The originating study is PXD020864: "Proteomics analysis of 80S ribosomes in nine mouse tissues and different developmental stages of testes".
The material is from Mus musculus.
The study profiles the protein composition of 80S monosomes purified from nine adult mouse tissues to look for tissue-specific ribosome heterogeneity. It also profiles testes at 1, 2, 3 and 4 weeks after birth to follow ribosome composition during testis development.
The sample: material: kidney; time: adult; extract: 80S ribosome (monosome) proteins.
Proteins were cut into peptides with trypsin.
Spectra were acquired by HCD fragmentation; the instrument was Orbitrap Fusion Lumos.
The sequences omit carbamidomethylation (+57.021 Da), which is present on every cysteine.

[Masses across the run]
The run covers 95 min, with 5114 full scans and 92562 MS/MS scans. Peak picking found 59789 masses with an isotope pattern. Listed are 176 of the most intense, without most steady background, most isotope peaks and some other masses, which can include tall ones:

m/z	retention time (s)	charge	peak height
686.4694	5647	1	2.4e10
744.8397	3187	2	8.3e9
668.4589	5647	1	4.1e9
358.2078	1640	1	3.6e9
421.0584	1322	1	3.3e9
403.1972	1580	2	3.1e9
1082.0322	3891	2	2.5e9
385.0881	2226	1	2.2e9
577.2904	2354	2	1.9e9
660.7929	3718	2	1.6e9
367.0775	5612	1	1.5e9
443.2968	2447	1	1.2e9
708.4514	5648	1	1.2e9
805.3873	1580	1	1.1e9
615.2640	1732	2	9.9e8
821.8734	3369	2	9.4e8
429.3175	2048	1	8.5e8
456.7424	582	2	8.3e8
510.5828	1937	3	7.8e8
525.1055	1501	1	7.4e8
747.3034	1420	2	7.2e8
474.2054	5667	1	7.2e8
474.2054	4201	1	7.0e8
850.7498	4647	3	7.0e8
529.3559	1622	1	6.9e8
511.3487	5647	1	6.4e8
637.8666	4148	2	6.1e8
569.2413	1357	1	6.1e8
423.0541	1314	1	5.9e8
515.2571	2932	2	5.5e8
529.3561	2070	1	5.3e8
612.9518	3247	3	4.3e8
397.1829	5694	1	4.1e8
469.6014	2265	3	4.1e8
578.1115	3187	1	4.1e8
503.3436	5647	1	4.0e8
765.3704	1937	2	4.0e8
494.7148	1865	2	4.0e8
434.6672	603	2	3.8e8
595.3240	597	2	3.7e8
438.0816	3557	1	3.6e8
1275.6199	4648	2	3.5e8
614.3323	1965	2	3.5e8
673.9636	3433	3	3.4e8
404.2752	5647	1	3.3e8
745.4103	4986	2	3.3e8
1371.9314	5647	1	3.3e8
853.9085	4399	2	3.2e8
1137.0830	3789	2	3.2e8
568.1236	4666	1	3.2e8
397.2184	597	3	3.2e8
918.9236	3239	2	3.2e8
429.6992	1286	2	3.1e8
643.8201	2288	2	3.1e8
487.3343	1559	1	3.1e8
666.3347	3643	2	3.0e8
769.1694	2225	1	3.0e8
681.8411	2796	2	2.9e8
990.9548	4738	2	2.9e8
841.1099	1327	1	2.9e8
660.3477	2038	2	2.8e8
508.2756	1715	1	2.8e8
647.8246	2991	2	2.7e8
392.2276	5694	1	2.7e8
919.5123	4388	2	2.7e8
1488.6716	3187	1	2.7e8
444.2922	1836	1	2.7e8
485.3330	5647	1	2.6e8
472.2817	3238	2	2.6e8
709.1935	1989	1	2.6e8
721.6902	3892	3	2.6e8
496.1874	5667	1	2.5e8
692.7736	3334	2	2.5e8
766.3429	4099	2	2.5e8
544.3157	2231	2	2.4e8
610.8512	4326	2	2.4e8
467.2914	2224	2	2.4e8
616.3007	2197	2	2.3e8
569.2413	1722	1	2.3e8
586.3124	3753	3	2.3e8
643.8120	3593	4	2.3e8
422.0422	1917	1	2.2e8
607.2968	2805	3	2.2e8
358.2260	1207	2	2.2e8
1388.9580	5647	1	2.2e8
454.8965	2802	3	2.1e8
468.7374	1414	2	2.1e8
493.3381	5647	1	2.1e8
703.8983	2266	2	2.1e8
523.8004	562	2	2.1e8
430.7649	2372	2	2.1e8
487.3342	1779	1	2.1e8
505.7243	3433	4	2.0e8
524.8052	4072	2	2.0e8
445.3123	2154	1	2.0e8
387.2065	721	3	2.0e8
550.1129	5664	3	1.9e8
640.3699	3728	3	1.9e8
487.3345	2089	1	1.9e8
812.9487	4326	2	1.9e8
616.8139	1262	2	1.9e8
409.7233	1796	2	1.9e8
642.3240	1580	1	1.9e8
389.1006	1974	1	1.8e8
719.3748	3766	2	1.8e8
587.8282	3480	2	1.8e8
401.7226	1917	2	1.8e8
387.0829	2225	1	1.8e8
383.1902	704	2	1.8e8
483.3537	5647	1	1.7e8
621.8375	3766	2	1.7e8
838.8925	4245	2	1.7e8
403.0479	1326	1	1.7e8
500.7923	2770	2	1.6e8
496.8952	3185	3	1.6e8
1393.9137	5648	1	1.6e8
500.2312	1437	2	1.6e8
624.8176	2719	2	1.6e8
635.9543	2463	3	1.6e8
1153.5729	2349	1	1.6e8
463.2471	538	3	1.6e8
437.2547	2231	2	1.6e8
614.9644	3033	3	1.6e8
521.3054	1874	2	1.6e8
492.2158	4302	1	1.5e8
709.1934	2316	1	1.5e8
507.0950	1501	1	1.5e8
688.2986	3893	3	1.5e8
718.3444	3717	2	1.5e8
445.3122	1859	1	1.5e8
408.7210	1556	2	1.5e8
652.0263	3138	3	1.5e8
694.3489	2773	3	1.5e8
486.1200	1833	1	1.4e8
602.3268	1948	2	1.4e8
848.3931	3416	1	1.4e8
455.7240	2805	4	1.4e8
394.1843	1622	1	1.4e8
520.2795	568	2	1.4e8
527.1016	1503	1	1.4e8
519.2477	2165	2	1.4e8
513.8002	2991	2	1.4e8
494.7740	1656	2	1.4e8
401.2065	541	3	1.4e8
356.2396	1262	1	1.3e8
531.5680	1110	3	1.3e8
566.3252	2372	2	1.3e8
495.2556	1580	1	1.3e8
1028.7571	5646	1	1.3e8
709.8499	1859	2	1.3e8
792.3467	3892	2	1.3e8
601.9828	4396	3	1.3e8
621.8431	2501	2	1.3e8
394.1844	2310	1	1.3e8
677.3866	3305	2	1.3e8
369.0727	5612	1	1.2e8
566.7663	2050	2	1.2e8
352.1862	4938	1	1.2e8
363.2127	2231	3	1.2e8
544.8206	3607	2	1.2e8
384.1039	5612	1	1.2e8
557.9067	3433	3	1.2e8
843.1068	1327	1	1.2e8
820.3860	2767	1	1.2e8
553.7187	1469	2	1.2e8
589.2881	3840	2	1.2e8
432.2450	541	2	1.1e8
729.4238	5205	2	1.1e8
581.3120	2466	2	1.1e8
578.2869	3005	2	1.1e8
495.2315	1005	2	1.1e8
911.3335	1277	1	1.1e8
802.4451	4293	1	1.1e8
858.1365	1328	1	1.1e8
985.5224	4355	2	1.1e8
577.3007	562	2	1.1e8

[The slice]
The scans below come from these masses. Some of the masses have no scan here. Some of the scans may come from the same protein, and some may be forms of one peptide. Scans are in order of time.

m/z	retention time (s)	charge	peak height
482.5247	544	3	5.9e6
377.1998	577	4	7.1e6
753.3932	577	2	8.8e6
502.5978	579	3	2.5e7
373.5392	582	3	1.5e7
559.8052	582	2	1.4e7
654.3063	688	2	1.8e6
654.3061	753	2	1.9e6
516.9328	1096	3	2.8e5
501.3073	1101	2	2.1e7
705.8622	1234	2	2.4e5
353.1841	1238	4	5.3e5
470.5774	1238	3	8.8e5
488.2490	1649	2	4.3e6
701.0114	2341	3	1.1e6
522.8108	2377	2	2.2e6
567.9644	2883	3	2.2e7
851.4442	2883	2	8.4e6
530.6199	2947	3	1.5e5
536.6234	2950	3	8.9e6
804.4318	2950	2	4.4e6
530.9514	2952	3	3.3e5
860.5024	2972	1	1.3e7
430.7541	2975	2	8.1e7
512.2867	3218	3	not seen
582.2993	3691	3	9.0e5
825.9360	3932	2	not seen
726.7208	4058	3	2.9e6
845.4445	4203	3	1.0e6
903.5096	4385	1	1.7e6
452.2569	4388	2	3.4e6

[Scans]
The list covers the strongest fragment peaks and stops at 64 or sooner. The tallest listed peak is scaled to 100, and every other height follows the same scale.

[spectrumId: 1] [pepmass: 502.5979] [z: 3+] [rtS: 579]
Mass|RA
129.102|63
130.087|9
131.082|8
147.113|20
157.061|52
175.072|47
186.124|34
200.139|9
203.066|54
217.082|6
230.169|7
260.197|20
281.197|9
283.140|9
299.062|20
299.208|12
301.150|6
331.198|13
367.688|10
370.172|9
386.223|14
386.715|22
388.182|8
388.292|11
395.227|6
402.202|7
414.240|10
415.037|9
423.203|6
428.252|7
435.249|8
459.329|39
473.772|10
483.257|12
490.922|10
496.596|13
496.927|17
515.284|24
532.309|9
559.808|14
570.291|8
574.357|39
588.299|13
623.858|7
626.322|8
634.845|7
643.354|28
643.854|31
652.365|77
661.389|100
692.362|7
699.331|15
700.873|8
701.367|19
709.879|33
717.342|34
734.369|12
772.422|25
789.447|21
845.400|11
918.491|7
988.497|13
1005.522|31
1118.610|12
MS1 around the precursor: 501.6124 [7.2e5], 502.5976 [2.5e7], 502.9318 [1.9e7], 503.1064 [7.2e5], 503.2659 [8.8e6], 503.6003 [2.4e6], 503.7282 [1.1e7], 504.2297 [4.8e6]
Explained peaks: 147.113 y1 +K, 260.197 y2 +L, 388.292 y3 +K, 459.329 y4 +A, 230.169 y4++, 574.357 y5 +D, 661.389 y6 +S, 331.198 y6++, 789.447 y7 +Q, 395.227 y7++, 918.491 y8 +E, 1005.522 y9 +S, 1118.610 y10 +I, 559.808 y10++, 623.858 y11++ +K, 652.365 y12++ +G, 435.249 y12+++, 709.879 y13++ +D, 203.066 b2 +SD, 388.182 b4 +GK, 588.299 b6 +IS, 717.342 b7 +E, 845.400 b8 +Q, 423.203 b8++, 129.102 y1-H2O, 130.087 y1-NH3, 772.422 y7-NH3, 386.223 y7-H2O++, 386.715 y7-NH3++, 988.497 y9-NH3, 643.354 y12-H2O++, 643.854 y12-NH3++, 700.873 y13-H2O++, 701.367 y13-NH3++, 370.172 b4-H2O, 483.257 b5-H2O, 570.291 b6-H2O, 699.331 b7-H2O, 175.072 a2, 496.596 prec-H2O+++, 496.927 prec-NH3+++, 186.124 int(GK), 200.139 int(AK), 217.082 int(SE), 299.208 int(GKI), 301.150 int(DGK), 428.252 int(DAKL)
Peptide candidates:
  SDGKISEQSDAKLK (0.99)
Source protein: ATP synthase F(1) complex subunit alpha, mitochondrial (Atp5f1a, Q03265)

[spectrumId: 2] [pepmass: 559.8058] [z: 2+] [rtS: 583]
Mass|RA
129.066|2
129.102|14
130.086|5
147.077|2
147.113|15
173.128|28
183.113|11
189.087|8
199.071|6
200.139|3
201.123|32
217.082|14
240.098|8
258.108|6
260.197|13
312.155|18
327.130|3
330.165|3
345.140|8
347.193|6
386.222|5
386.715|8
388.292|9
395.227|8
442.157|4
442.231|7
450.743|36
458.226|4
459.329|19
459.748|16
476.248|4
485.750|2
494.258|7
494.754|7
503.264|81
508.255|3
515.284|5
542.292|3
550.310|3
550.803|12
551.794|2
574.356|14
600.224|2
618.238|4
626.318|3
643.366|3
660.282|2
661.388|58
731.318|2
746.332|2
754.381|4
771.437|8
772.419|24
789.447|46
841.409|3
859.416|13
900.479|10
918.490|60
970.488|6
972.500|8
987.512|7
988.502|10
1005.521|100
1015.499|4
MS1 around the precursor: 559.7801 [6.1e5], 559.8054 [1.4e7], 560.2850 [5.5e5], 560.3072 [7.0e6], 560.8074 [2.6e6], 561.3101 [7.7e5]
Compared with scan 1, the neutral mass is about 387.17 Da lighter. Recurring here: that scan's y3, y4, y5, y6, y7, y7++, y8 and y9. Moved by the same mass: that scan's b6 to 201.123 (b2 here), b7 to 330.165 (b3 here), b8 to 458.226 (b4 here).
Explained peaks: 147.113 y1 +K, 260.197 y2 +L, 388.292 y3 +K, 459.329 y4 +A, 574.356 y5 +D, 661.388 y6 +S, 789.447 y7 +Q, 395.227 y7++, 918.490 y8 +E, 459.748 y8++, 1005.521 y9 +S, 503.264 y9++, 201.123 b2 +IS, 330.165 b3 +E, 458.226 b4 +Q, 660.282 b6 +SD, 731.318 b7 +A, 859.416 b8 +K, 972.500 b9 +L, 129.102 y1-H2O, 130.086 y1-NH3, 771.437 y7-H2O, 772.419 y7-NH3, 386.222 y7-H2O++, 386.715 y7-NH3++, 900.479 y8-H2O, 450.743 y8-H2O++, 987.512 y9-H2O, 988.502 y9-NH3, 494.258 y9-H2O++, 494.754 y9-NH3++, 183.113 b2-H2O, 312.155 b3-H2O, 841.409 b8-H2O, 173.128 a2, 550.803 prec-H2O++, 189.087 int(SE-CO), 199.071 int(SE-H2O), 200.139 int(AK), 217.082 int(SE), 240.098 int(EQ-H2O), 258.108 int(EQ), 327.130 int(SEQ-H2O), 345.140 int(SEQ)
Peptide candidates:
  ISEQSDAKLK (0.99)
Source protein: ATP synthase F(1) complex subunit alpha, mitochondrial (Atp5f1a, Q03265)

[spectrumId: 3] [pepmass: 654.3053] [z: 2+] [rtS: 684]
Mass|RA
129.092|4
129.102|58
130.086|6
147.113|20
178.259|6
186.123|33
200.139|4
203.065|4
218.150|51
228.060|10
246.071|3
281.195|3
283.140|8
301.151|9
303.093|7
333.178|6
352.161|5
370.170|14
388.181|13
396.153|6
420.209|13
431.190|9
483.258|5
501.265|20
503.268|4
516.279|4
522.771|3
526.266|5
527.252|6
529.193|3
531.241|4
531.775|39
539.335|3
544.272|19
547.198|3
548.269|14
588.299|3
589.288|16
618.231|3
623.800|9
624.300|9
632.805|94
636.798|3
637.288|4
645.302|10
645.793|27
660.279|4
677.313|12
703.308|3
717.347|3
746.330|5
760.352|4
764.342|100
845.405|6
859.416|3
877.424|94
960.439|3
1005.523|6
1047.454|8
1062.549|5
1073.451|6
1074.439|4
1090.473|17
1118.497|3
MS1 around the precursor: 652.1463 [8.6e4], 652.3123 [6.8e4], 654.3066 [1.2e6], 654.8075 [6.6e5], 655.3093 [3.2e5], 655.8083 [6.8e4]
Explained peaks: 147.113 y1 +K, 218.150 y2 +A, 333.178 y3 +D, 420.209 y4 +S, 548.269 y5 +Q, 677.313 y6 +E, 764.342 y7 +S, 877.424 y8 +I, 1005.523 y9 +K, 503.268 y9++, 1062.549 y10 +G, 531.775 y10++, 589.288 y11++ +D, 246.071 b2 +(+43.01)-SD, 303.093 b3 +G, 431.190 b4 +K, 544.272 b5 +I, 760.352 b7 +SE, 1090.473 b10 +QSD, 129.102 y1-H2O, 130.086 y1-NH3, 200.139 y2-H2O, 531.241 y5-NH3, 660.279 y6-NH3, 746.330 y7-H2O, 859.416 y8-H2O, 522.771 y10-H2O++, 228.060 b2-H2O, 526.266 b5-H2O, 527.252 b5-NH3, 1073.451 b10-NH3, 516.279 a5, 645.302 prec-H2O++, 645.793 prec-NH3++, 186.123 int(GK), 203.065 int(SD), 301.151 int(DGK)
Peptide candidates:
  (+43.01)-SDGKISEQSDAK (0.90)
Source protein: ATP synthase F(1) complex subunit alpha, mitochondrial (Atp5f1a, Q03265)

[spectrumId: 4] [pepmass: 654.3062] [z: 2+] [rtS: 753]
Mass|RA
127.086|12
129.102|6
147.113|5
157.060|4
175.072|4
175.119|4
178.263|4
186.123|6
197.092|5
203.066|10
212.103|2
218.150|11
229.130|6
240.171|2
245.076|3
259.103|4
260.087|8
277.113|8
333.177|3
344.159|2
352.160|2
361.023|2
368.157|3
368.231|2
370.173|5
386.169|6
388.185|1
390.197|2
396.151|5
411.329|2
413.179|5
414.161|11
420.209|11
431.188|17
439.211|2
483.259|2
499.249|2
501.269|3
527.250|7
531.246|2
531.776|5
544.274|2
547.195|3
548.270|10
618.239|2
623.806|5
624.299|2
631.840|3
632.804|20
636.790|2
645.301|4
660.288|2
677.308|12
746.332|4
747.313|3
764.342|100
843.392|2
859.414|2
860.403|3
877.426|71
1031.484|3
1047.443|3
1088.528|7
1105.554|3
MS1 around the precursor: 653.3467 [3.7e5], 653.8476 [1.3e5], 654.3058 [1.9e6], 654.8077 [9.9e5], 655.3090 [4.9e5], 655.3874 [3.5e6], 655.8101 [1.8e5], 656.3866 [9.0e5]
Same precursor as scan 3. A modification may sit on another residue here, which would move the fragments between the two sites. The peaks in common include that scan's y1, y2, y3, y4, y5, y6, y7 and y8.
Explained peaks: 147.113 y1 +K, 218.150 y2 +A, 333.177 y3 +D, 420.209 y4 +S, 548.270 y5 +Q, 677.308 y6 +E, 764.342 y7 +S, 877.426 y8 +I, 1105.554 y10 +GK(+43.01), 203.066 b2 +SD, 260.087 b3 +G, 431.188 b4 +K(+43.01), 544.274 b5 +I, 129.102 y1-H2O, 531.246 y5-NH3, 660.288 y6-NH3, 746.332 y7-H2O, 747.313 y7-NH3, 859.414 y8-H2O, 860.403 y8-NH3, 1088.528 y10-NH3, 413.179 b4-H2O, 414.161 b4-NH3, 527.250 b5-NH3, 175.072 a2, 645.301 prec-H2O++, 229.130 int(GK(+43.01)), 344.159 int(DGK(+43.01)), 501.269 int(K(+43.01)ISE)
Peptide candidates:
  SDGK(+43.01)ISEQSDAK (0.90)
Source protein: ATP synthase F(1) complex subunit alpha, mitochondrial (Atp5f1a, Q03265)

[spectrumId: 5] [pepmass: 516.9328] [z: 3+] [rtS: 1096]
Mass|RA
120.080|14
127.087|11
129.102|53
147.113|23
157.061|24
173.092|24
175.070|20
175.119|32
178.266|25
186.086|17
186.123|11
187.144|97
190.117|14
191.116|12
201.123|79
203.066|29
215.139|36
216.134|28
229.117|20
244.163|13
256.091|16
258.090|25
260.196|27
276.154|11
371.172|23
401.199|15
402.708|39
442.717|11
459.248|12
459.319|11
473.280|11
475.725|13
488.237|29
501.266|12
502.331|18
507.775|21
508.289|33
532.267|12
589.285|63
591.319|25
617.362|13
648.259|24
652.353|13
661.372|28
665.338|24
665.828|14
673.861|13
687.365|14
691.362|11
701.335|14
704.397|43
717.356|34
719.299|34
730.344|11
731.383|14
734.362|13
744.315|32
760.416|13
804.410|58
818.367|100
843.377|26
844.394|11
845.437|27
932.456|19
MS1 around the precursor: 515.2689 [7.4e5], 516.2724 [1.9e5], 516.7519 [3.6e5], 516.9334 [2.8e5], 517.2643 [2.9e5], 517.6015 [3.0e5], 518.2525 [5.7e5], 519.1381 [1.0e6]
Relative to scan 1, the neutral mass is about 43.00 Da heavier. The peaks in common include that scan's b2, y1 and y2. Shifted by that mass, divided by the ion's charge: scan 1's y4 to 502.331, y5 to 617.362, y6 to 704.397, y12++ to 673.861, y13++ to 731.383.
Explained peaks: 147.113 y1 +K, 260.196 y2 +L, 502.331 y4 +AK(+43.01), 617.362 y5 +D, 704.397 y6 +S, 673.861 y12++, 731.383 y13++ +D, 203.066 b2 +SD, 501.266 b5 +GKI, 129.102 y1-H2O, 687.365 y6-NH3, 175.070 a2
Peptide candidates:
  SDGKISEQSDAK(+43.01)LK (0.90)
Source protein: ATP synthase F(1) complex subunit alpha, mitochondrial (Atp5f1a, Q03265)

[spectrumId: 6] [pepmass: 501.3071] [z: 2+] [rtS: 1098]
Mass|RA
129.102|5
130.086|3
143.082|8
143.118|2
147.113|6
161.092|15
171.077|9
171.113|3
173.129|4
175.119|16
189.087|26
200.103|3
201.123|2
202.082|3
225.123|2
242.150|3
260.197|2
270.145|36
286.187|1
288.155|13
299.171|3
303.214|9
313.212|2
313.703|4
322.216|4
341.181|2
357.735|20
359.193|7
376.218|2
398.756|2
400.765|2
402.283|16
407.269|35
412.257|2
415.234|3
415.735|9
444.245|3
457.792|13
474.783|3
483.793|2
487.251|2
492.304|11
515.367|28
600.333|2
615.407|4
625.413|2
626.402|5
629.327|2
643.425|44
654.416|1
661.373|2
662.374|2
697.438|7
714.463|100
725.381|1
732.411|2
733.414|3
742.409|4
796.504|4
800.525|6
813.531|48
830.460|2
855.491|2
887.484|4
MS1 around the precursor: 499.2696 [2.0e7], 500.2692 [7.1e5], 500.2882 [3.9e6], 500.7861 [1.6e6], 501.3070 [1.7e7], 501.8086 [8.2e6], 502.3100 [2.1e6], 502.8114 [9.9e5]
Explained peaks: 175.119 y1 +R, 303.214 y2 +K, 402.283 y3 +V, 515.367 y4 +L, 643.425 y5 +Q, 322.216 y5++, 714.463 y6 +A, 357.735 y6++, 813.531 y7 +V, 407.269 y7++, 457.792 y8++ +T, 189.087 b2 +ST, 288.155 b3 +V, 359.193 b4 +A, 487.251 b5 +Q, 600.333 b6 +L, 286.187 y2-NH3, 626.402 y5-NH3, 313.703 y5-NH3++, 697.438 y6-NH3, 796.504 y7-NH3, 398.756 y7-NH3++, 171.077 b2-H2O, 270.145 b3-H2O, 341.181 b4-H2O, 161.092 a2, 492.304 prec-H2O++, 143.118 int(VA-CO), 171.113 int(VA), 173.129 int(TV-CO), 200.103 int(AQ), 201.123 int(TV), 242.150 int(QL), 299.171 int(VAQ), 412.257 int(VAQL)
Peptide candidates:
  STVAQLVKR (0.99)
Source protein: ATP synthase F(1) complex subunit alpha, mitochondrial (Atp5f1a, Q03265)

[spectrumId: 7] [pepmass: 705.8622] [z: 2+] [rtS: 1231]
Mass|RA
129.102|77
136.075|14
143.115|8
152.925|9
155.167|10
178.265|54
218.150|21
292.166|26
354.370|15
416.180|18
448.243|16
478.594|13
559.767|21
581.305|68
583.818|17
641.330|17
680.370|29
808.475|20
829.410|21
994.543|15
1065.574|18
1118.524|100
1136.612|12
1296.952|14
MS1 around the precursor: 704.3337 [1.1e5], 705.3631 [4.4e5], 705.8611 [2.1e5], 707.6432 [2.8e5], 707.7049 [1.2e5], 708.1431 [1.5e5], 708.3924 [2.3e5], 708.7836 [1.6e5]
Explained peaks: 218.150 y2 +AK, 581.305 y5 +PEH, 680.370 y6 +V, 808.475 y7 +K, 994.543 y8 +W, 1065.574 y9 +A, 583.818 y10++ +T, 641.330 y11++ +D, 416.180 b5, 829.410 b8 +WKV, 129.102 y1-H2O
Peptide candidates:
  GADTAWKVPEHAK via the M+1 peak (0.99)
Source protein: Large ribosomal subunit protein mL62 (Mrpl58, Q8R035)

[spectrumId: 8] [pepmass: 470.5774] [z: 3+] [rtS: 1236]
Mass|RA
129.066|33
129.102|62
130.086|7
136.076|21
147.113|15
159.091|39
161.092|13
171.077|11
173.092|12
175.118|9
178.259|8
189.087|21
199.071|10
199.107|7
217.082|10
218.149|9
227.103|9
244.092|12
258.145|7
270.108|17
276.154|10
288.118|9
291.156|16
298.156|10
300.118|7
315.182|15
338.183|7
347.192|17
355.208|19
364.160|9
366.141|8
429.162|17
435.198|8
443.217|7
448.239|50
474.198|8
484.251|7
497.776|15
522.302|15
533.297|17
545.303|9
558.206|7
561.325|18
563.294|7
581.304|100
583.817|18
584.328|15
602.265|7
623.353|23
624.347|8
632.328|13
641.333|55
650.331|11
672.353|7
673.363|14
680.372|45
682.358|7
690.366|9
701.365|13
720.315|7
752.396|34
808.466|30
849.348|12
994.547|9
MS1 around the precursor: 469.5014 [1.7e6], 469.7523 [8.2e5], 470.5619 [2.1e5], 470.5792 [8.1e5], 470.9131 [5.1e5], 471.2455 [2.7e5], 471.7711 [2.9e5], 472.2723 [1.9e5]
Explained peaks: 147.113 y1 +K, 218.149 y2 +A, 355.208 y3 +H, 484.251 y4 +E, 581.304 y5 +P, 291.156 y5++, 680.372 y6 +V, 808.466 y7 +K, 994.547 y8 +W, 497.776 y8++, 533.297 y9++ +A, 583.817 y10++ +T, 641.333 y11++ +D, 129.066 b2 +GA, 244.092 b3 +D, 129.102 y1-H2O, 130.086 y1-NH3, 338.183 y3-NH3, 563.294 y5-H2O, 632.328 y11-H2O++, 173.092 int(TA), 189.087 int(DT-CO), 199.071 int(DT-H2O), 199.107 int(PE-CO), 217.082 int(DT), 227.103 int(PE), 270.108 int(ADT-H2O), 288.118 int(ADT), 315.182 int(WK), 364.160 int(PEH), 435.198 int(PEHA), 474.198 int(DTAW), 159.091 Imm-W
Peptide candidates:
  GADTAWKVPEHAK (0.99)
Source protein: Large ribosomal subunit protein mL62 (Mrpl58, Q8R035)

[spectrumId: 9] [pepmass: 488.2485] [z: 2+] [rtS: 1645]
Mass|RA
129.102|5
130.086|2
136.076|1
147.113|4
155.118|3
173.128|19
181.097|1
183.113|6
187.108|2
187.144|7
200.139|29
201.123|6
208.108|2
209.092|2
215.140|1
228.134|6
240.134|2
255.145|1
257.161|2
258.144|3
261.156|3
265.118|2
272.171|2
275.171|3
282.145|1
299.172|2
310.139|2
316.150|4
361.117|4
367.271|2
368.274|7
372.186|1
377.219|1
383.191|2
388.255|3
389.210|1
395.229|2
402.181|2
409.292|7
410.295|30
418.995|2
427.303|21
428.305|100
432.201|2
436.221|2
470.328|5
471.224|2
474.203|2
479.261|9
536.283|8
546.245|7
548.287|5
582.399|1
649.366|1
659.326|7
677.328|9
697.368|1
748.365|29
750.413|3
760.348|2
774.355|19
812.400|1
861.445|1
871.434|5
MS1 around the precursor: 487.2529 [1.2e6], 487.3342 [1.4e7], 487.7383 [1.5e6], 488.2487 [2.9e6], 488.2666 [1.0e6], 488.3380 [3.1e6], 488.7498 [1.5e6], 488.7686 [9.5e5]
Explained peaks: 147.113 y1 +K, 275.171 y2 +Q, 388.255 y3 +L, 548.287 y4 +C, 677.328 y5 +E, 748.365 y6 +A, 861.445 y7 +L, 228.134 b2 +NL, 299.172 b3 +A, 129.102 y1-H2O, 130.086 y1-NH3, 257.161 y2-H2O, 258.144 y2-NH3, 282.145 b3-NH3, 200.139 a2, 361.117 int(AEC), 402.181 int(CLQ), 474.203 int(LAEC)
Peptide candidates:
  NLAECLQK (0.99)
Source protein: Large ribosomal subunit protein mL62 (Mrpl58, Q8R035)
Likely co-fragmented peptide: SLDINCPR [z=2] - 201.123 b2, 272.171 y2, 316.150 b3, 432.201 y3, 546.245 y4, 659.326 y5, 774.355 y6

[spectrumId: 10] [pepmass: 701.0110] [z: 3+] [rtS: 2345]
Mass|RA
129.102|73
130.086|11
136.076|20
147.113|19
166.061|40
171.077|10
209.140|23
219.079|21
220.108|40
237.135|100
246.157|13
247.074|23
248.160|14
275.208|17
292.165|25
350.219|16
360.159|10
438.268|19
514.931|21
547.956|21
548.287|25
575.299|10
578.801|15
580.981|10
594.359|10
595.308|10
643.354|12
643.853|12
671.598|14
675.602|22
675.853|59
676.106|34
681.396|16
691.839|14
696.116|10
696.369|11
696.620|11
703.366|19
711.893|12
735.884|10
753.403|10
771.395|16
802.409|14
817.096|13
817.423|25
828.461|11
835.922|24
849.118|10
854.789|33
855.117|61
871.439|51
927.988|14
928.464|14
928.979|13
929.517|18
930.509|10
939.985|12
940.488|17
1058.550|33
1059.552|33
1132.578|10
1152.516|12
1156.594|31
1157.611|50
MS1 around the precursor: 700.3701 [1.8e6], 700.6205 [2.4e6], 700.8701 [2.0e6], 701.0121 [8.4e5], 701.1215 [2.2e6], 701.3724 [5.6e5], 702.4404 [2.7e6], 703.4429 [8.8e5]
Explained peaks: 246.157 y2 +AR, 802.409 y7, 1059.552 y9 +KE, 1156.594 y10 +P, 578.801 y10++, 735.884 y13++ +SQV, 771.395 y14++ +A, 835.922 y15++ +E, 871.439 y16++ +A, 927.988 y17++ +I, 247.074 b2 +DM, 360.159 b3 +I, 219.079 a2
Peptide candidates:
  DMIAEASQVPKEPSKEDAR (0.99)
Source protein: Large ribosomal subunit protein mL62 (Mrpl58, Q8R035)

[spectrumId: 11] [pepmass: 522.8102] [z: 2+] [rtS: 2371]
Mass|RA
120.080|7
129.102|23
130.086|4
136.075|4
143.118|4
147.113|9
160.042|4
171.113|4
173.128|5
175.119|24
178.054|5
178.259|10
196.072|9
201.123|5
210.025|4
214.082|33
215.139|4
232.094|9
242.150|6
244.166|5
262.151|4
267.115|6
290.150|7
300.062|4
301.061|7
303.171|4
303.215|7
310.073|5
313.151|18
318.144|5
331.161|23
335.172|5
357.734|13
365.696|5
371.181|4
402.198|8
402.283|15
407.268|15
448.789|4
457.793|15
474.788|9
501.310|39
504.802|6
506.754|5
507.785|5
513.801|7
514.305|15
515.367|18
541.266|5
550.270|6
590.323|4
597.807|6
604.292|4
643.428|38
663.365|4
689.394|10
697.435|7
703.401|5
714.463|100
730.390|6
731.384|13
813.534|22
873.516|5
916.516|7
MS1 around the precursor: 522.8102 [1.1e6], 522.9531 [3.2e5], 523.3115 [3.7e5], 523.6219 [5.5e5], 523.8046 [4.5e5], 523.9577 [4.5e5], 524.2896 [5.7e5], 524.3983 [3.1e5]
Against scan 6, the neutral mass is about 43.01 Da heavier. Recurring here: scan 6's y3, y4, y5, y6, y6++, y7, y7++ and y8++. Moved by the same mass: scan 6's b2 to 232.094, b3 to 331.161, b4 to 402.198.
Explained peaks: 175.119 y1 +R, 303.215 y2 +K, 402.283 y3 +V, 515.367 y4 +L, 643.428 y5 +Q, 714.463 y6 +A, 357.734 y6++, 813.534 y7 +V, 407.268 y7++, 457.793 y8++ +T, 232.094 b2 +(+43.01)-ST, 331.161 b3 +V, 402.198 b4 +A, 697.435 y6-NH3, 448.789 y8-H2O++, 214.082 b2-H2O, 313.151 b3-H2O, 303.171 a3, 513.801 prec-H2O++, 514.305 prec-NH3++, 143.118 int(VA-CO), 171.113 int(VA), 173.128 int(TV-CO), 201.123 int(TV), 242.150 int(QL)
Peptide candidates:
  (+43.01)-STVAQLVKR (0.90)
Source protein: ATP synthase F(1) complex subunit alpha, mitochondrial (Atp5f1a, Q03265)

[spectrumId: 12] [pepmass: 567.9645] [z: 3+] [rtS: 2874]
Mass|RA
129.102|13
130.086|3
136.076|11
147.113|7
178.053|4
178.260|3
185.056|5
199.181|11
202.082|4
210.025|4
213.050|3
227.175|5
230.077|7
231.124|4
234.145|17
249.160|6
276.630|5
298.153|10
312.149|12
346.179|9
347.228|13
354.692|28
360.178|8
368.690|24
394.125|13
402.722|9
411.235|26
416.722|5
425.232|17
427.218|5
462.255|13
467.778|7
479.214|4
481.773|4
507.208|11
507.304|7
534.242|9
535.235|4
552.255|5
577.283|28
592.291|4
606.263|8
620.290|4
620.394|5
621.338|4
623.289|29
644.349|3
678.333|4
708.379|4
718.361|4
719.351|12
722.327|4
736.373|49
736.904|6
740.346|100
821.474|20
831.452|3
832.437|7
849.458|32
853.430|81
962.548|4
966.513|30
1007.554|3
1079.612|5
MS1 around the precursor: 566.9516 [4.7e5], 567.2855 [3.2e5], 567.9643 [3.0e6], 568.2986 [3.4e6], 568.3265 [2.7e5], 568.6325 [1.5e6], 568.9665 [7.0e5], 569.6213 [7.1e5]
Explained peaks: 147.113 y1 +K, 234.145 y2 +S, 347.228 y3 +L, 462.255 y4 +D, 577.283 y5 +D, 740.346 y6 +Y, 853.430 y7 +I, 427.218 y7++, 966.513 y8 +I, 644.349 y11++ +HAL, 736.904 y13++ +GK, 230.077 b2 +DN, 552.255 b5 +GKH, 276.630 b5++, 623.289 b6 +A, 312.149 b6++, 736.373 b7 +L, 368.690 b7++, 849.458 b8 +I, 425.232 b8++, 962.548 b9 +I, 481.773 b9++, 678.333 b12++ +YDD, 129.102 y1-H2O, 130.086 y1-NH3, 213.050 b2-NH3, 534.242 b5-H2O, 606.263 b6-NH3, 718.361 b7-H2O, 719.351 b7-NH3, 360.178 b7-NH3++, 831.452 b8-H2O, 832.437 b8-NH3, 416.722 b8-NH3++, 202.082 a2, 708.379 a7, 199.181 int(LI-CO), 227.175 int(LI), 394.125 int(YDD), 507.208 int(IYDD), 136.076 Imm-Y
Peptide candidates:
  DNGKHALIIYDDLSK (0.99)
Source protein: ATP synthase F(1) complex subunit alpha, mitochondrial (Atp5f1a, Q03265)

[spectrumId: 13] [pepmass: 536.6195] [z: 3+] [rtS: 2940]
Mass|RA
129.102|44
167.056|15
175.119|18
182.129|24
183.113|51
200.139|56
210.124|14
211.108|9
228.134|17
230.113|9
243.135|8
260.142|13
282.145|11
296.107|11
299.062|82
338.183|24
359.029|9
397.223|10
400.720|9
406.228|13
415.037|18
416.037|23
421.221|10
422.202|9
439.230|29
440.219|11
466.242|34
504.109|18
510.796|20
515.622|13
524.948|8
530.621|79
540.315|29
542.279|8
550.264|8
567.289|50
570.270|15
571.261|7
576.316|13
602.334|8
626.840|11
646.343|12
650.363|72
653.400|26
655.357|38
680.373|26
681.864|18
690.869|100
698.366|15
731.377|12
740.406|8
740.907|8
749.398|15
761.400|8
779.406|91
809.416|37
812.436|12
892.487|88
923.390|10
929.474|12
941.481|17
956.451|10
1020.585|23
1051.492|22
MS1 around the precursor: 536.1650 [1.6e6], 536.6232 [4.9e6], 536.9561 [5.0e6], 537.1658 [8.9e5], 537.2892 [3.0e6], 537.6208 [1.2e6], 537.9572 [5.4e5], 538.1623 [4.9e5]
Explained peaks: 175.119 y1 +R, 338.183 y2 +Y, 466.242 y3 +Q, 650.363 y5 +LA, 779.406 y6 +E, 892.487 y7 +L, 1020.585 y8 +K, 510.796 y8++, 576.316 y9++ +M, 626.840 y10++ +T, 655.357 y11++ +G, 690.869 y12++ +A, 740.406 y13++ +V, 228.134 b2 +QV, 761.400 y6-H2O, 646.343 y11-H2O++, 681.864 y12-H2O++, 210.124 b2-H2O, 211.108 b2-NH3, 282.145 b3-NH3, 439.230 b5-H2O, 440.219 b5-NH3, 570.270 b6-H2O, 571.261 b6-NH3, 698.366 b7-H2O, 812.436 b8-NH3, 406.228 b8-H2O++, 941.481 b9-NH3, 200.139 a2, 530.621 prec-H2O+++, 230.113 int(AGT), 243.135 int(LE), 260.142 int(MK), 740.907 y13++ 13C
Peptide candidates:
  QVAGTMKLELAQYR (0.90)
Source protein: ATP synthase F(1) complex subunit alpha, mitochondrial (Atp5f1a, Q03265)
Likely co-fragmented peptide: SGKGPILM(+15.99)ELQTYR [z=3] - 540.315 b6, 567.289 y4, 653.400 b7, 680.373 y5, 809.416 y6, 929.474 b9, 956.451 y7

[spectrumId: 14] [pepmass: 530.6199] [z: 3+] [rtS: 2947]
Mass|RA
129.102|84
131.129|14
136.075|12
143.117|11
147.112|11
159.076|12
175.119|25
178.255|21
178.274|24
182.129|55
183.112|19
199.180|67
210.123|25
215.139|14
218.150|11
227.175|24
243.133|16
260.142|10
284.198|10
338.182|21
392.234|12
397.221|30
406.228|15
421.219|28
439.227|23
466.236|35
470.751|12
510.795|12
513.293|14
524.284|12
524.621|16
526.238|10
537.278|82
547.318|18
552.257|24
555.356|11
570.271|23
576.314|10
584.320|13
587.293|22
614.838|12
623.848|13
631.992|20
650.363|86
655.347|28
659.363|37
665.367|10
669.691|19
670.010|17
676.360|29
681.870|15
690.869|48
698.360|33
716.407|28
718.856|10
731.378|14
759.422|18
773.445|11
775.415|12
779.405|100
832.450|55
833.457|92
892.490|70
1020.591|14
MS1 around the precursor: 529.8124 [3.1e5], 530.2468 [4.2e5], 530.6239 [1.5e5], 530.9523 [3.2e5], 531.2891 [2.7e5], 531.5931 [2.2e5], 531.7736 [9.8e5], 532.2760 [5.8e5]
Explained peaks: no ion series assigned
Peptide candidates: unassigned

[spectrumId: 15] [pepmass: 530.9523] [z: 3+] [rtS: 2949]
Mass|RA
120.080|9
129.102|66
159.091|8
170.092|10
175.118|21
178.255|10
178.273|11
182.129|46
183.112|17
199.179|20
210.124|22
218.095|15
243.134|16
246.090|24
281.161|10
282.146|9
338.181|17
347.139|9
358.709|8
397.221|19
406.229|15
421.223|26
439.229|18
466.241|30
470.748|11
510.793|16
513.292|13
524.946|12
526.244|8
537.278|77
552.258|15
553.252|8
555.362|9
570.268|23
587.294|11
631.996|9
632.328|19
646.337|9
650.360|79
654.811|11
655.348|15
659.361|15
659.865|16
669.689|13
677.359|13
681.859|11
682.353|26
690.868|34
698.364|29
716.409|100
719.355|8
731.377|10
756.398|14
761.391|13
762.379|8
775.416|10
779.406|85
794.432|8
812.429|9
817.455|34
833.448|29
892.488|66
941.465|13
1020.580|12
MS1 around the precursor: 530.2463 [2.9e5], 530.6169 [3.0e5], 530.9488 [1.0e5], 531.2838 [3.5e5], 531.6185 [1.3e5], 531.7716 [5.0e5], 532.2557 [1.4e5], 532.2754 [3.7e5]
Against scan 13, this peptide measures about 17.00 Da lighter. Recurring here: scan 13's y3, y5, y6, y7, y8, y8++, y11++ and y12++.
Explained peaks: 175.118 y1 +R, 338.181 y2 +Y, 466.241 y3 +Q, 537.278 y4 +A, 650.360 y5 +L, 779.406 y6 +E, 892.488 y7 +L, 1020.580 y8 +K, 510.793 y8++, 655.348 y11++ +GTM, 690.868 y12++ +A, 282.146 b3 +(-17.03)-QVA, 812.429 b8, 941.465 b9 +E, 761.391 y6-H2O, 762.379 y6-NH3, 646.337 y11-H2O++, 681.859 y12-H2O++, 682.353 y12-NH3++, 553.252 b6-H2O, 794.432 b8-H2O, 183.112 a2, 524.946 prec-H2O+++, 243.134 int(LE)
Peptide candidates:
  (-17.03)-QVAGTMKLELAQYR (0.90)
Source protein: ATP synthase F(1) complex subunit alpha, mitochondrial (Atp5f1a, Q03265)

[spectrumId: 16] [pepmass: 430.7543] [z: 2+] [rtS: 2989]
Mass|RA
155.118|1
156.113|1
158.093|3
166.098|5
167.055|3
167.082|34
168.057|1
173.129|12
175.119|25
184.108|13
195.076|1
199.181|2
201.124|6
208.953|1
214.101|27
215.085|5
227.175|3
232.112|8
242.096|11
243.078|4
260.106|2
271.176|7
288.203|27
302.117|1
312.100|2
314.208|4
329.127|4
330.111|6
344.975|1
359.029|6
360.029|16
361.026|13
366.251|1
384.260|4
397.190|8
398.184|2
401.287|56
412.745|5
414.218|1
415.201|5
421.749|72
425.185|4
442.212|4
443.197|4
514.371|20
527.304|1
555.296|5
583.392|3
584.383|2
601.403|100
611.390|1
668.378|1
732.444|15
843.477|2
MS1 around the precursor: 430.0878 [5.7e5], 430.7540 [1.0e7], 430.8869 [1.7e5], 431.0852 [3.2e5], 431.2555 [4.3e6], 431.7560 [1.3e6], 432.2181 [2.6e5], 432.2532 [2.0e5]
Explained peaks: 175.119 y1 +R, 288.203 y2 +L, 401.287 y3 +L, 514.371 y4 +L, 601.403 y5 +S, 732.444 y6 +M, 260.106 b2 +QM, 158.093 y1-NH3, 271.176 y2-NH3, 384.260 y3-NH3, 583.392 y5-H2O, 242.096 b2-H2O, 243.078 b2-NH3, 329.127 b3-H2O, 330.111 b3-NH3, 442.212 b4-H2O, 443.197 b4-NH3, 555.296 b5-H2O, 668.378 b6-H2O, 232.112 a2, 421.749 prec-H2O++, 173.129 int(SL-CO), 199.181 int(LL-CO), 201.124 int(SL), 227.175 int(LL), 314.208 int(SLL)
Peptide candidates:
  QMSLLLR (0.99)
Source protein: ATP synthase F(1) complex subunit alpha, mitochondrial (Atp5f1a, Q03265)

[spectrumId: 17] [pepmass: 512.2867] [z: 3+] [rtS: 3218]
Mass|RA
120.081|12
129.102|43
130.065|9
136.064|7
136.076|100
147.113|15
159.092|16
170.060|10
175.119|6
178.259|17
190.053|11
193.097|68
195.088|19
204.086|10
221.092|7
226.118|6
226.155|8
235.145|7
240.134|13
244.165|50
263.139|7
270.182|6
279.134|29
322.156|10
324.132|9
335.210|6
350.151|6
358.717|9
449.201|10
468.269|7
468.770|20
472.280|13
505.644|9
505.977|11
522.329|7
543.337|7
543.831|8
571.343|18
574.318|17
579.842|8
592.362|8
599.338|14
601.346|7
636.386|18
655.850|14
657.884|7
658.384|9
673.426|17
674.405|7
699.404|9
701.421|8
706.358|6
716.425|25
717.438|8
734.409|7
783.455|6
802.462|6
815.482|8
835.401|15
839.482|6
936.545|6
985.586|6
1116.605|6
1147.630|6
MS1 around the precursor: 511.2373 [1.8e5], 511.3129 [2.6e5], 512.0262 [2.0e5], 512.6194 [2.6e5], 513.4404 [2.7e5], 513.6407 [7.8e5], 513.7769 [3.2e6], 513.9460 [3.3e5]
Explained peaks: 147.113 y1 +K, 716.425 y6, 358.717 y6++, 543.831 y9++ +KLE, 601.346 y10++ +D, 657.884 y11++ +L, 221.092 b2 +GY, 449.201 b4 +LD, 129.102 y1-H2O, 699.404 y6-NH3, 193.097 a2, 136.076 Imm-Y, 658.384 y11++ 13C
Peptide candidates:
  GYLDKLEPSK(+43.01)ITK (0.30)
  GYLDK(+43.01)LEPSKITK (0.10)
  other (0.60)
Too few site-determining ions to place the modification firmly.
Source protein: ATP synthase F(1) complex subunit alpha, mitochondrial (Atp5f1a, Q03265), if the peptide is right

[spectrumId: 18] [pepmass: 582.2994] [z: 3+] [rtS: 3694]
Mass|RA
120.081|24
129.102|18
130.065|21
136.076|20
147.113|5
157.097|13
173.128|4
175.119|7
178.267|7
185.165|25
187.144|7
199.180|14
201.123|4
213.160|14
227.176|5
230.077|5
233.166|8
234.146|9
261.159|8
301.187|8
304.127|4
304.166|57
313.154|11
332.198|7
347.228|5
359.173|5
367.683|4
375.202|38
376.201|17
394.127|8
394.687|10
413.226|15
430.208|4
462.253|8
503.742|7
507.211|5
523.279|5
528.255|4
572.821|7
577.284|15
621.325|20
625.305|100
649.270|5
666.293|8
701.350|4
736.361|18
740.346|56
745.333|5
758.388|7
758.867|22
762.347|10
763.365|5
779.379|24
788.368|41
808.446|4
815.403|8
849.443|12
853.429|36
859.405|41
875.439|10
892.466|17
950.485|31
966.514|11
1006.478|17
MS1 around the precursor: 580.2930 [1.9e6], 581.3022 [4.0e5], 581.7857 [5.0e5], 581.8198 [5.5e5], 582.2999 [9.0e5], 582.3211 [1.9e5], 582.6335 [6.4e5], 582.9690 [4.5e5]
Compared with scan 12, the neutral mass is about 43.00 Da heavier. Recurring here: that scan's y1, y2, y3, y4, y5, y6, y7 and y8. Moved by the same mass: scan 12's b6 to 666.293, b7 to 779.379, b8 to 892.466.
Explained peaks: 147.113 y1 +K, 234.146 y2 +S, 347.228 y3 +L, 462.253 y4 +D, 577.284 y5 +D, 740.346 y6 +Y, 853.429 y7 +I, 966.514 y8 +I, 230.077 b2 +DN, 666.293 b6, 779.379 b7 +L, 892.466 b8 +I, 129.102 y1-H2O, 649.270 b6-NH3, 762.347 b7-NH3, 875.439 b8-NH3, 394.127 int(YDD), 507.211 int(IYDD), 136.076 Imm-Y
Peptide candidates:
  DNGK(+43.01)HALIIYDDLSK (0.90)
Source protein: ATP synthase F(1) complex subunit alpha, mitochondrial (Atp5f1a, Q03265)

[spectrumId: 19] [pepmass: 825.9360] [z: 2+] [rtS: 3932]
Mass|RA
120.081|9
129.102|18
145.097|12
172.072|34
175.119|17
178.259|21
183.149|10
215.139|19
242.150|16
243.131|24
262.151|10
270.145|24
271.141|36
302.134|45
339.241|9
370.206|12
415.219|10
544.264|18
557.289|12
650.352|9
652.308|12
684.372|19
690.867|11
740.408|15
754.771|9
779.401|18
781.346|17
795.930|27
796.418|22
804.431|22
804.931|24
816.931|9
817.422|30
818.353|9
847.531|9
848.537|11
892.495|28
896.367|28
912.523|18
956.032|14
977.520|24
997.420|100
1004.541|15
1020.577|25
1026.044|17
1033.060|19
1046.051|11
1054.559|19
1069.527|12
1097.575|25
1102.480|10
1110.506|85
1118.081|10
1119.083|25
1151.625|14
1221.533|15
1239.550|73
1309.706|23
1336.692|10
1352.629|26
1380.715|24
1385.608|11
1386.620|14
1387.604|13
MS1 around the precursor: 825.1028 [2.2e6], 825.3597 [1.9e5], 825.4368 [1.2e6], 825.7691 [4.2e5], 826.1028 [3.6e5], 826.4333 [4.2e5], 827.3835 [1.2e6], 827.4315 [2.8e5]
Against scan 13, this peptide measures about 43.02 Da heavier. Shared peaks include that scan's y1, y5, y6, y7, y8, y12++ and y13++.
Explained peaks: 175.119 y1 +R, 650.352 y5, 779.401 y6 +E, 892.495 y7 +L, 1020.577 y8 +K, 1151.625 y9 +M, 1309.706 y11 +GT, 1380.715 y12 +A, 690.867 y12++, 740.408 y13++ +V, 172.072 b1 +(+43.01)-Q, 271.141 b2 +V, 1097.575 b10-NH3, 816.931 prec-H2O++, 817.422 prec-NH3++
Peptide candidates:
  (+43.01)-QVAGTMKLELAQYR (0.90)
Source protein: ATP synthase F(1) complex subunit alpha, mitochondrial (Atp5f1a, Q03265)

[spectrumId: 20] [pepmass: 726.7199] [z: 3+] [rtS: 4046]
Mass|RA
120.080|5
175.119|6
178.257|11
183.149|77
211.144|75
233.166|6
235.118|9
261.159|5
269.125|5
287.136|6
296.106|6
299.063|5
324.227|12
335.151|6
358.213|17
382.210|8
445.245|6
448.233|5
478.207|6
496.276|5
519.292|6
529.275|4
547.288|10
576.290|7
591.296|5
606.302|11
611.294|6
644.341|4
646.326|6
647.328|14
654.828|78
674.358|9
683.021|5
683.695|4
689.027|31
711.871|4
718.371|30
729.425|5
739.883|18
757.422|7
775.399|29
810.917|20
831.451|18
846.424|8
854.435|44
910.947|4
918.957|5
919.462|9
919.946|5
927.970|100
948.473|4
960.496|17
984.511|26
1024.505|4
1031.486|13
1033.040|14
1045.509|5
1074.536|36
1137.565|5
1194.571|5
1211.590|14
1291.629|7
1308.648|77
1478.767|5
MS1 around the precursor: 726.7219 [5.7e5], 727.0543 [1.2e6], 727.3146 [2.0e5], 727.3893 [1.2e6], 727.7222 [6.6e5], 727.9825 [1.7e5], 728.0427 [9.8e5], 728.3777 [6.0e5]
Explained peaks: 175.119 y1 +R, 335.151 y2 +C, 448.233 y3 +I, 576.290 y4 +Q, 647.328 y5 +A, 718.371 y6 +A, 831.451 y7 +I, 960.496 y8 +E, 1074.536 y9 +N, 1211.590 y10 +H, 606.302 y10++, 1308.648 y11 +P, 654.828 y11++, 1478.767 y13 +GL, 739.883 y13++, 775.399 y14++ +A, 810.917 y15++ +A, 854.435 y16++ +S, 927.970 y17++ +F, 984.511 y18++ +I, 1033.040 y19++ +P, 689.027 y19+++, 211.144 b2 +IP, 324.227 b3 +I, 757.422 b8, 674.358 b13++, 1194.571 y10-NH3, 1291.629 y11-NH3, 918.957 y17-H2O++, 919.462 y17-NH3++, 183.149 a2, 729.425 a8, 233.166 int(IF-CO), 235.118 int(PH), 261.159 int(IF), 287.136 int(SAAG), 358.213 int(PIF), 445.245 int(PIFS), 478.207 int(PHNE), 120.080 Imm-F
Peptide candidates:
  IPIFSAAGLPHNEIAAQICR (0.99)
Source protein: V-type proton ATPase subunit B, brain isoform (Atp6v1b2, P62814) (or a close relative)

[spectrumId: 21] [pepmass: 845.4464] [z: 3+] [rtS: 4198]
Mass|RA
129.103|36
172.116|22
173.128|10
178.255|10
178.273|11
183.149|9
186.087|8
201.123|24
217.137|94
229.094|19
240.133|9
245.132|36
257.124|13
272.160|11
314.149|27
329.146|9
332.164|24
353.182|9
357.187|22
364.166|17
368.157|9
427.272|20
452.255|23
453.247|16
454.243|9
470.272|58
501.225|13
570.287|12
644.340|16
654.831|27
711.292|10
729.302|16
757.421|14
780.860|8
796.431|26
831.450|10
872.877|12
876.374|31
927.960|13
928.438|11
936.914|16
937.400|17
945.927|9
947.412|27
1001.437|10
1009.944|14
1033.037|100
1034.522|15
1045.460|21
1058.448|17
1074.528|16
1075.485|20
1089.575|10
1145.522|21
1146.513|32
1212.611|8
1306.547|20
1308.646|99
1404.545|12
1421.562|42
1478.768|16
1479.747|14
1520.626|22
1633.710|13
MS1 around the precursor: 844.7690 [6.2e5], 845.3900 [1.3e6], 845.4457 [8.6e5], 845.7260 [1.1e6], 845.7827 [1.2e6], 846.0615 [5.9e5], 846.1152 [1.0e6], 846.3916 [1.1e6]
Explained peaks: 831.450 y7, 1074.528 y9 +NE, 1308.646 y11 +PH, 654.831 y11++, 1478.768 y13 +GL, 927.960 y17++, 1033.037 y19++ +PI, 1089.575 y20++ +I, 229.094 b2 +(+43.01)-GQ, 357.187 b3 +K, 470.272 b4 +I, 452.255 b4-H2O, 453.247 b4-NH3
Peptide candidates:
  (+43.01)-GQKIPIFSAAGLPHNEIAAQICR (0.35)
  other (0.65)
Source protein: V-type proton ATPase subunit B, brain isoform (Atp6v1b2, P62814) (or a close relative), if the peptide is right

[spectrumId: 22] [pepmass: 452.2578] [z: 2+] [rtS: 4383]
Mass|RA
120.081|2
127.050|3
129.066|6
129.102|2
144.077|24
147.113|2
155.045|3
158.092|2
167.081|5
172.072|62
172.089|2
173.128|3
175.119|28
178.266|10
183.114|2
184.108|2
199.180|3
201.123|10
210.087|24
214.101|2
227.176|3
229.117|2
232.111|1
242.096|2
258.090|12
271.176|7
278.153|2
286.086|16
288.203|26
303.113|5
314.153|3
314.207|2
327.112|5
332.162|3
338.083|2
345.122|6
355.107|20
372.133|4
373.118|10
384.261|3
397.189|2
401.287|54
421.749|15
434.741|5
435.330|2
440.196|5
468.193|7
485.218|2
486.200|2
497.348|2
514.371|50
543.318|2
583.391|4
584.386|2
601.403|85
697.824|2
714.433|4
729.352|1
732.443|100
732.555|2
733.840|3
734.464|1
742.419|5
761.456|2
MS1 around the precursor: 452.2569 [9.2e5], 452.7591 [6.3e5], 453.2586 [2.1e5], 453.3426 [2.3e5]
Compared with scan 16, this peptide measures about 43.01 Da heavier. The peaks in common include scan 16's y1, y2, y3, y4, y5 and y6. Moved by the same mass: that scan's b2 to 303.113.
Explained peaks: 175.119 y1 +R, 288.203 y2 +L, 401.287 y3 +L, 514.371 y4 +L, 601.403 y5 +S, 732.443 y6 +M, 172.072 b1 +(+43.01)-Q, 303.113 b2 +M, 158.092 y1-NH3, 271.176 y2-NH3, 384.261 y3-NH3, 497.348 y4-NH3, 583.391 y5-H2O, 714.433 y6-H2O, 286.086 b2-NH3, 372.133 b3-H2O, 373.118 b3-NH3, 485.218 b4-H2O, 486.200 b4-NH3, 144.077 a1, 173.128 int(SL-CO), 183.114 int(SL-H2O), 199.180 int(LL-CO), 201.123 int(SL), 227.176 int(LL), 314.153 int(MSL-H2O), 314.207 int(SLL), 332.162 int(MSL)
Peptide candidates:
  (+43.01)-QMSLLLR (0.85)
  other (0.15)
Source protein: ATP synthase F(1) complex subunit alpha, mitochondrial (Atp5f1a, Q03265)

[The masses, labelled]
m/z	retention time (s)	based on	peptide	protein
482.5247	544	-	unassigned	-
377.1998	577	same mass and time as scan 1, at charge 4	SDGKISEQSDAKLK	Atp5f1a
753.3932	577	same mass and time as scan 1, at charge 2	SDGKISEQSDAKLK	Atp5f1a
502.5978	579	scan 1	SDGKISEQSDAKLK	Atp5f1a
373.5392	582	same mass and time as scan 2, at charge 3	ISEQSDAKLK	Atp5f1a
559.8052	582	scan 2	ISEQSDAKLK	Atp5f1a
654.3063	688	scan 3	(+43.01)-SDGKISEQSDAK	Atp5f1a
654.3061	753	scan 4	SDGK(+43.01)ISEQSDAK	Atp5f1a
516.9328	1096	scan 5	SDGKISEQSDAK(+43.01)LK	Atp5f1a
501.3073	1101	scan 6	STVAQLVKR	Atp5f1a
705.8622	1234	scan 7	GADTAWKVPEHAK via the M+1 peak	Mrpl58
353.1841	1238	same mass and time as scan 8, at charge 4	GADTAWKVPEHAK	Mrpl58
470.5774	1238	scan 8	GADTAWKVPEHAK	Mrpl58
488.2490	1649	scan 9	NLAECLQK	Mrpl58
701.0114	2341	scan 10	DMIAEASQVPKEPSKEDAR	Mrpl58
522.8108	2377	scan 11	(+43.01)-STVAQLVKR	Atp5f1a
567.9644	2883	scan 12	DNGKHALIIYDDLSK	Atp5f1a
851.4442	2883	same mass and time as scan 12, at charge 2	DNGKHALIIYDDLSK	Atp5f1a
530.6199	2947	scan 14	unassigned	-
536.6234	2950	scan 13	QVAGTMKLELAQYR	Atp5f1a
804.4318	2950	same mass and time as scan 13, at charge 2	QVAGTMKLELAQYR	Atp5f1a
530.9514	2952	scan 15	(-17.03)-QVAGTMKLELAQYR	Atp5f1a
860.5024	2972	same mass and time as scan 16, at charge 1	QMSLLLR	Atp5f1a
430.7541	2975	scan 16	QMSLLLR	Atp5f1a
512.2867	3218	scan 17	GYLDKLEPSK(+43.01)ITK (only a guess)	Atp5f1a, if the peptide is right
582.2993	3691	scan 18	DNGK(+43.01)HALIIYDDLSK	Atp5f1a
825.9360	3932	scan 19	(+43.01)-QVAGTMKLELAQYR	Atp5f1a
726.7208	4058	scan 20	IPIFSAAGLPHNEIAAQICR	Atp6v1b2 (or a close relative)
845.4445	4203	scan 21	(+43.01)-GQKIPIFSAAGLPHNEIAAQICR (only a guess)	Atp6v1b2 (or a close relative), if the peptide is right
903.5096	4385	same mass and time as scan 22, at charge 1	(+43.01)-QMSLLLR	Atp5f1a
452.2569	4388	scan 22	(+43.01)-QMSLLLR	Atp5f1a

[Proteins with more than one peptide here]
- Scans 1, 2, 3, 4, 5, 6, 11, 12, 13, 15, 16, 18, 19 and 22: 7 peptides of ATP synthase F(1) complex subunit alpha, mitochondrial (Atp5f1a, Q03265). These scans cover residues 254-262, 302-316, 323-329, 428-441 and 528-541 of its 553 residues. Scan 17 may belong here too.
- Scans 7, 8, 9 and 10: 3 peptides of Large ribosomal subunit protein mL62 (Mrpl58, Q8R035). These scans cover residues 54-66, 146-153 and 156-174 of its 206 residues.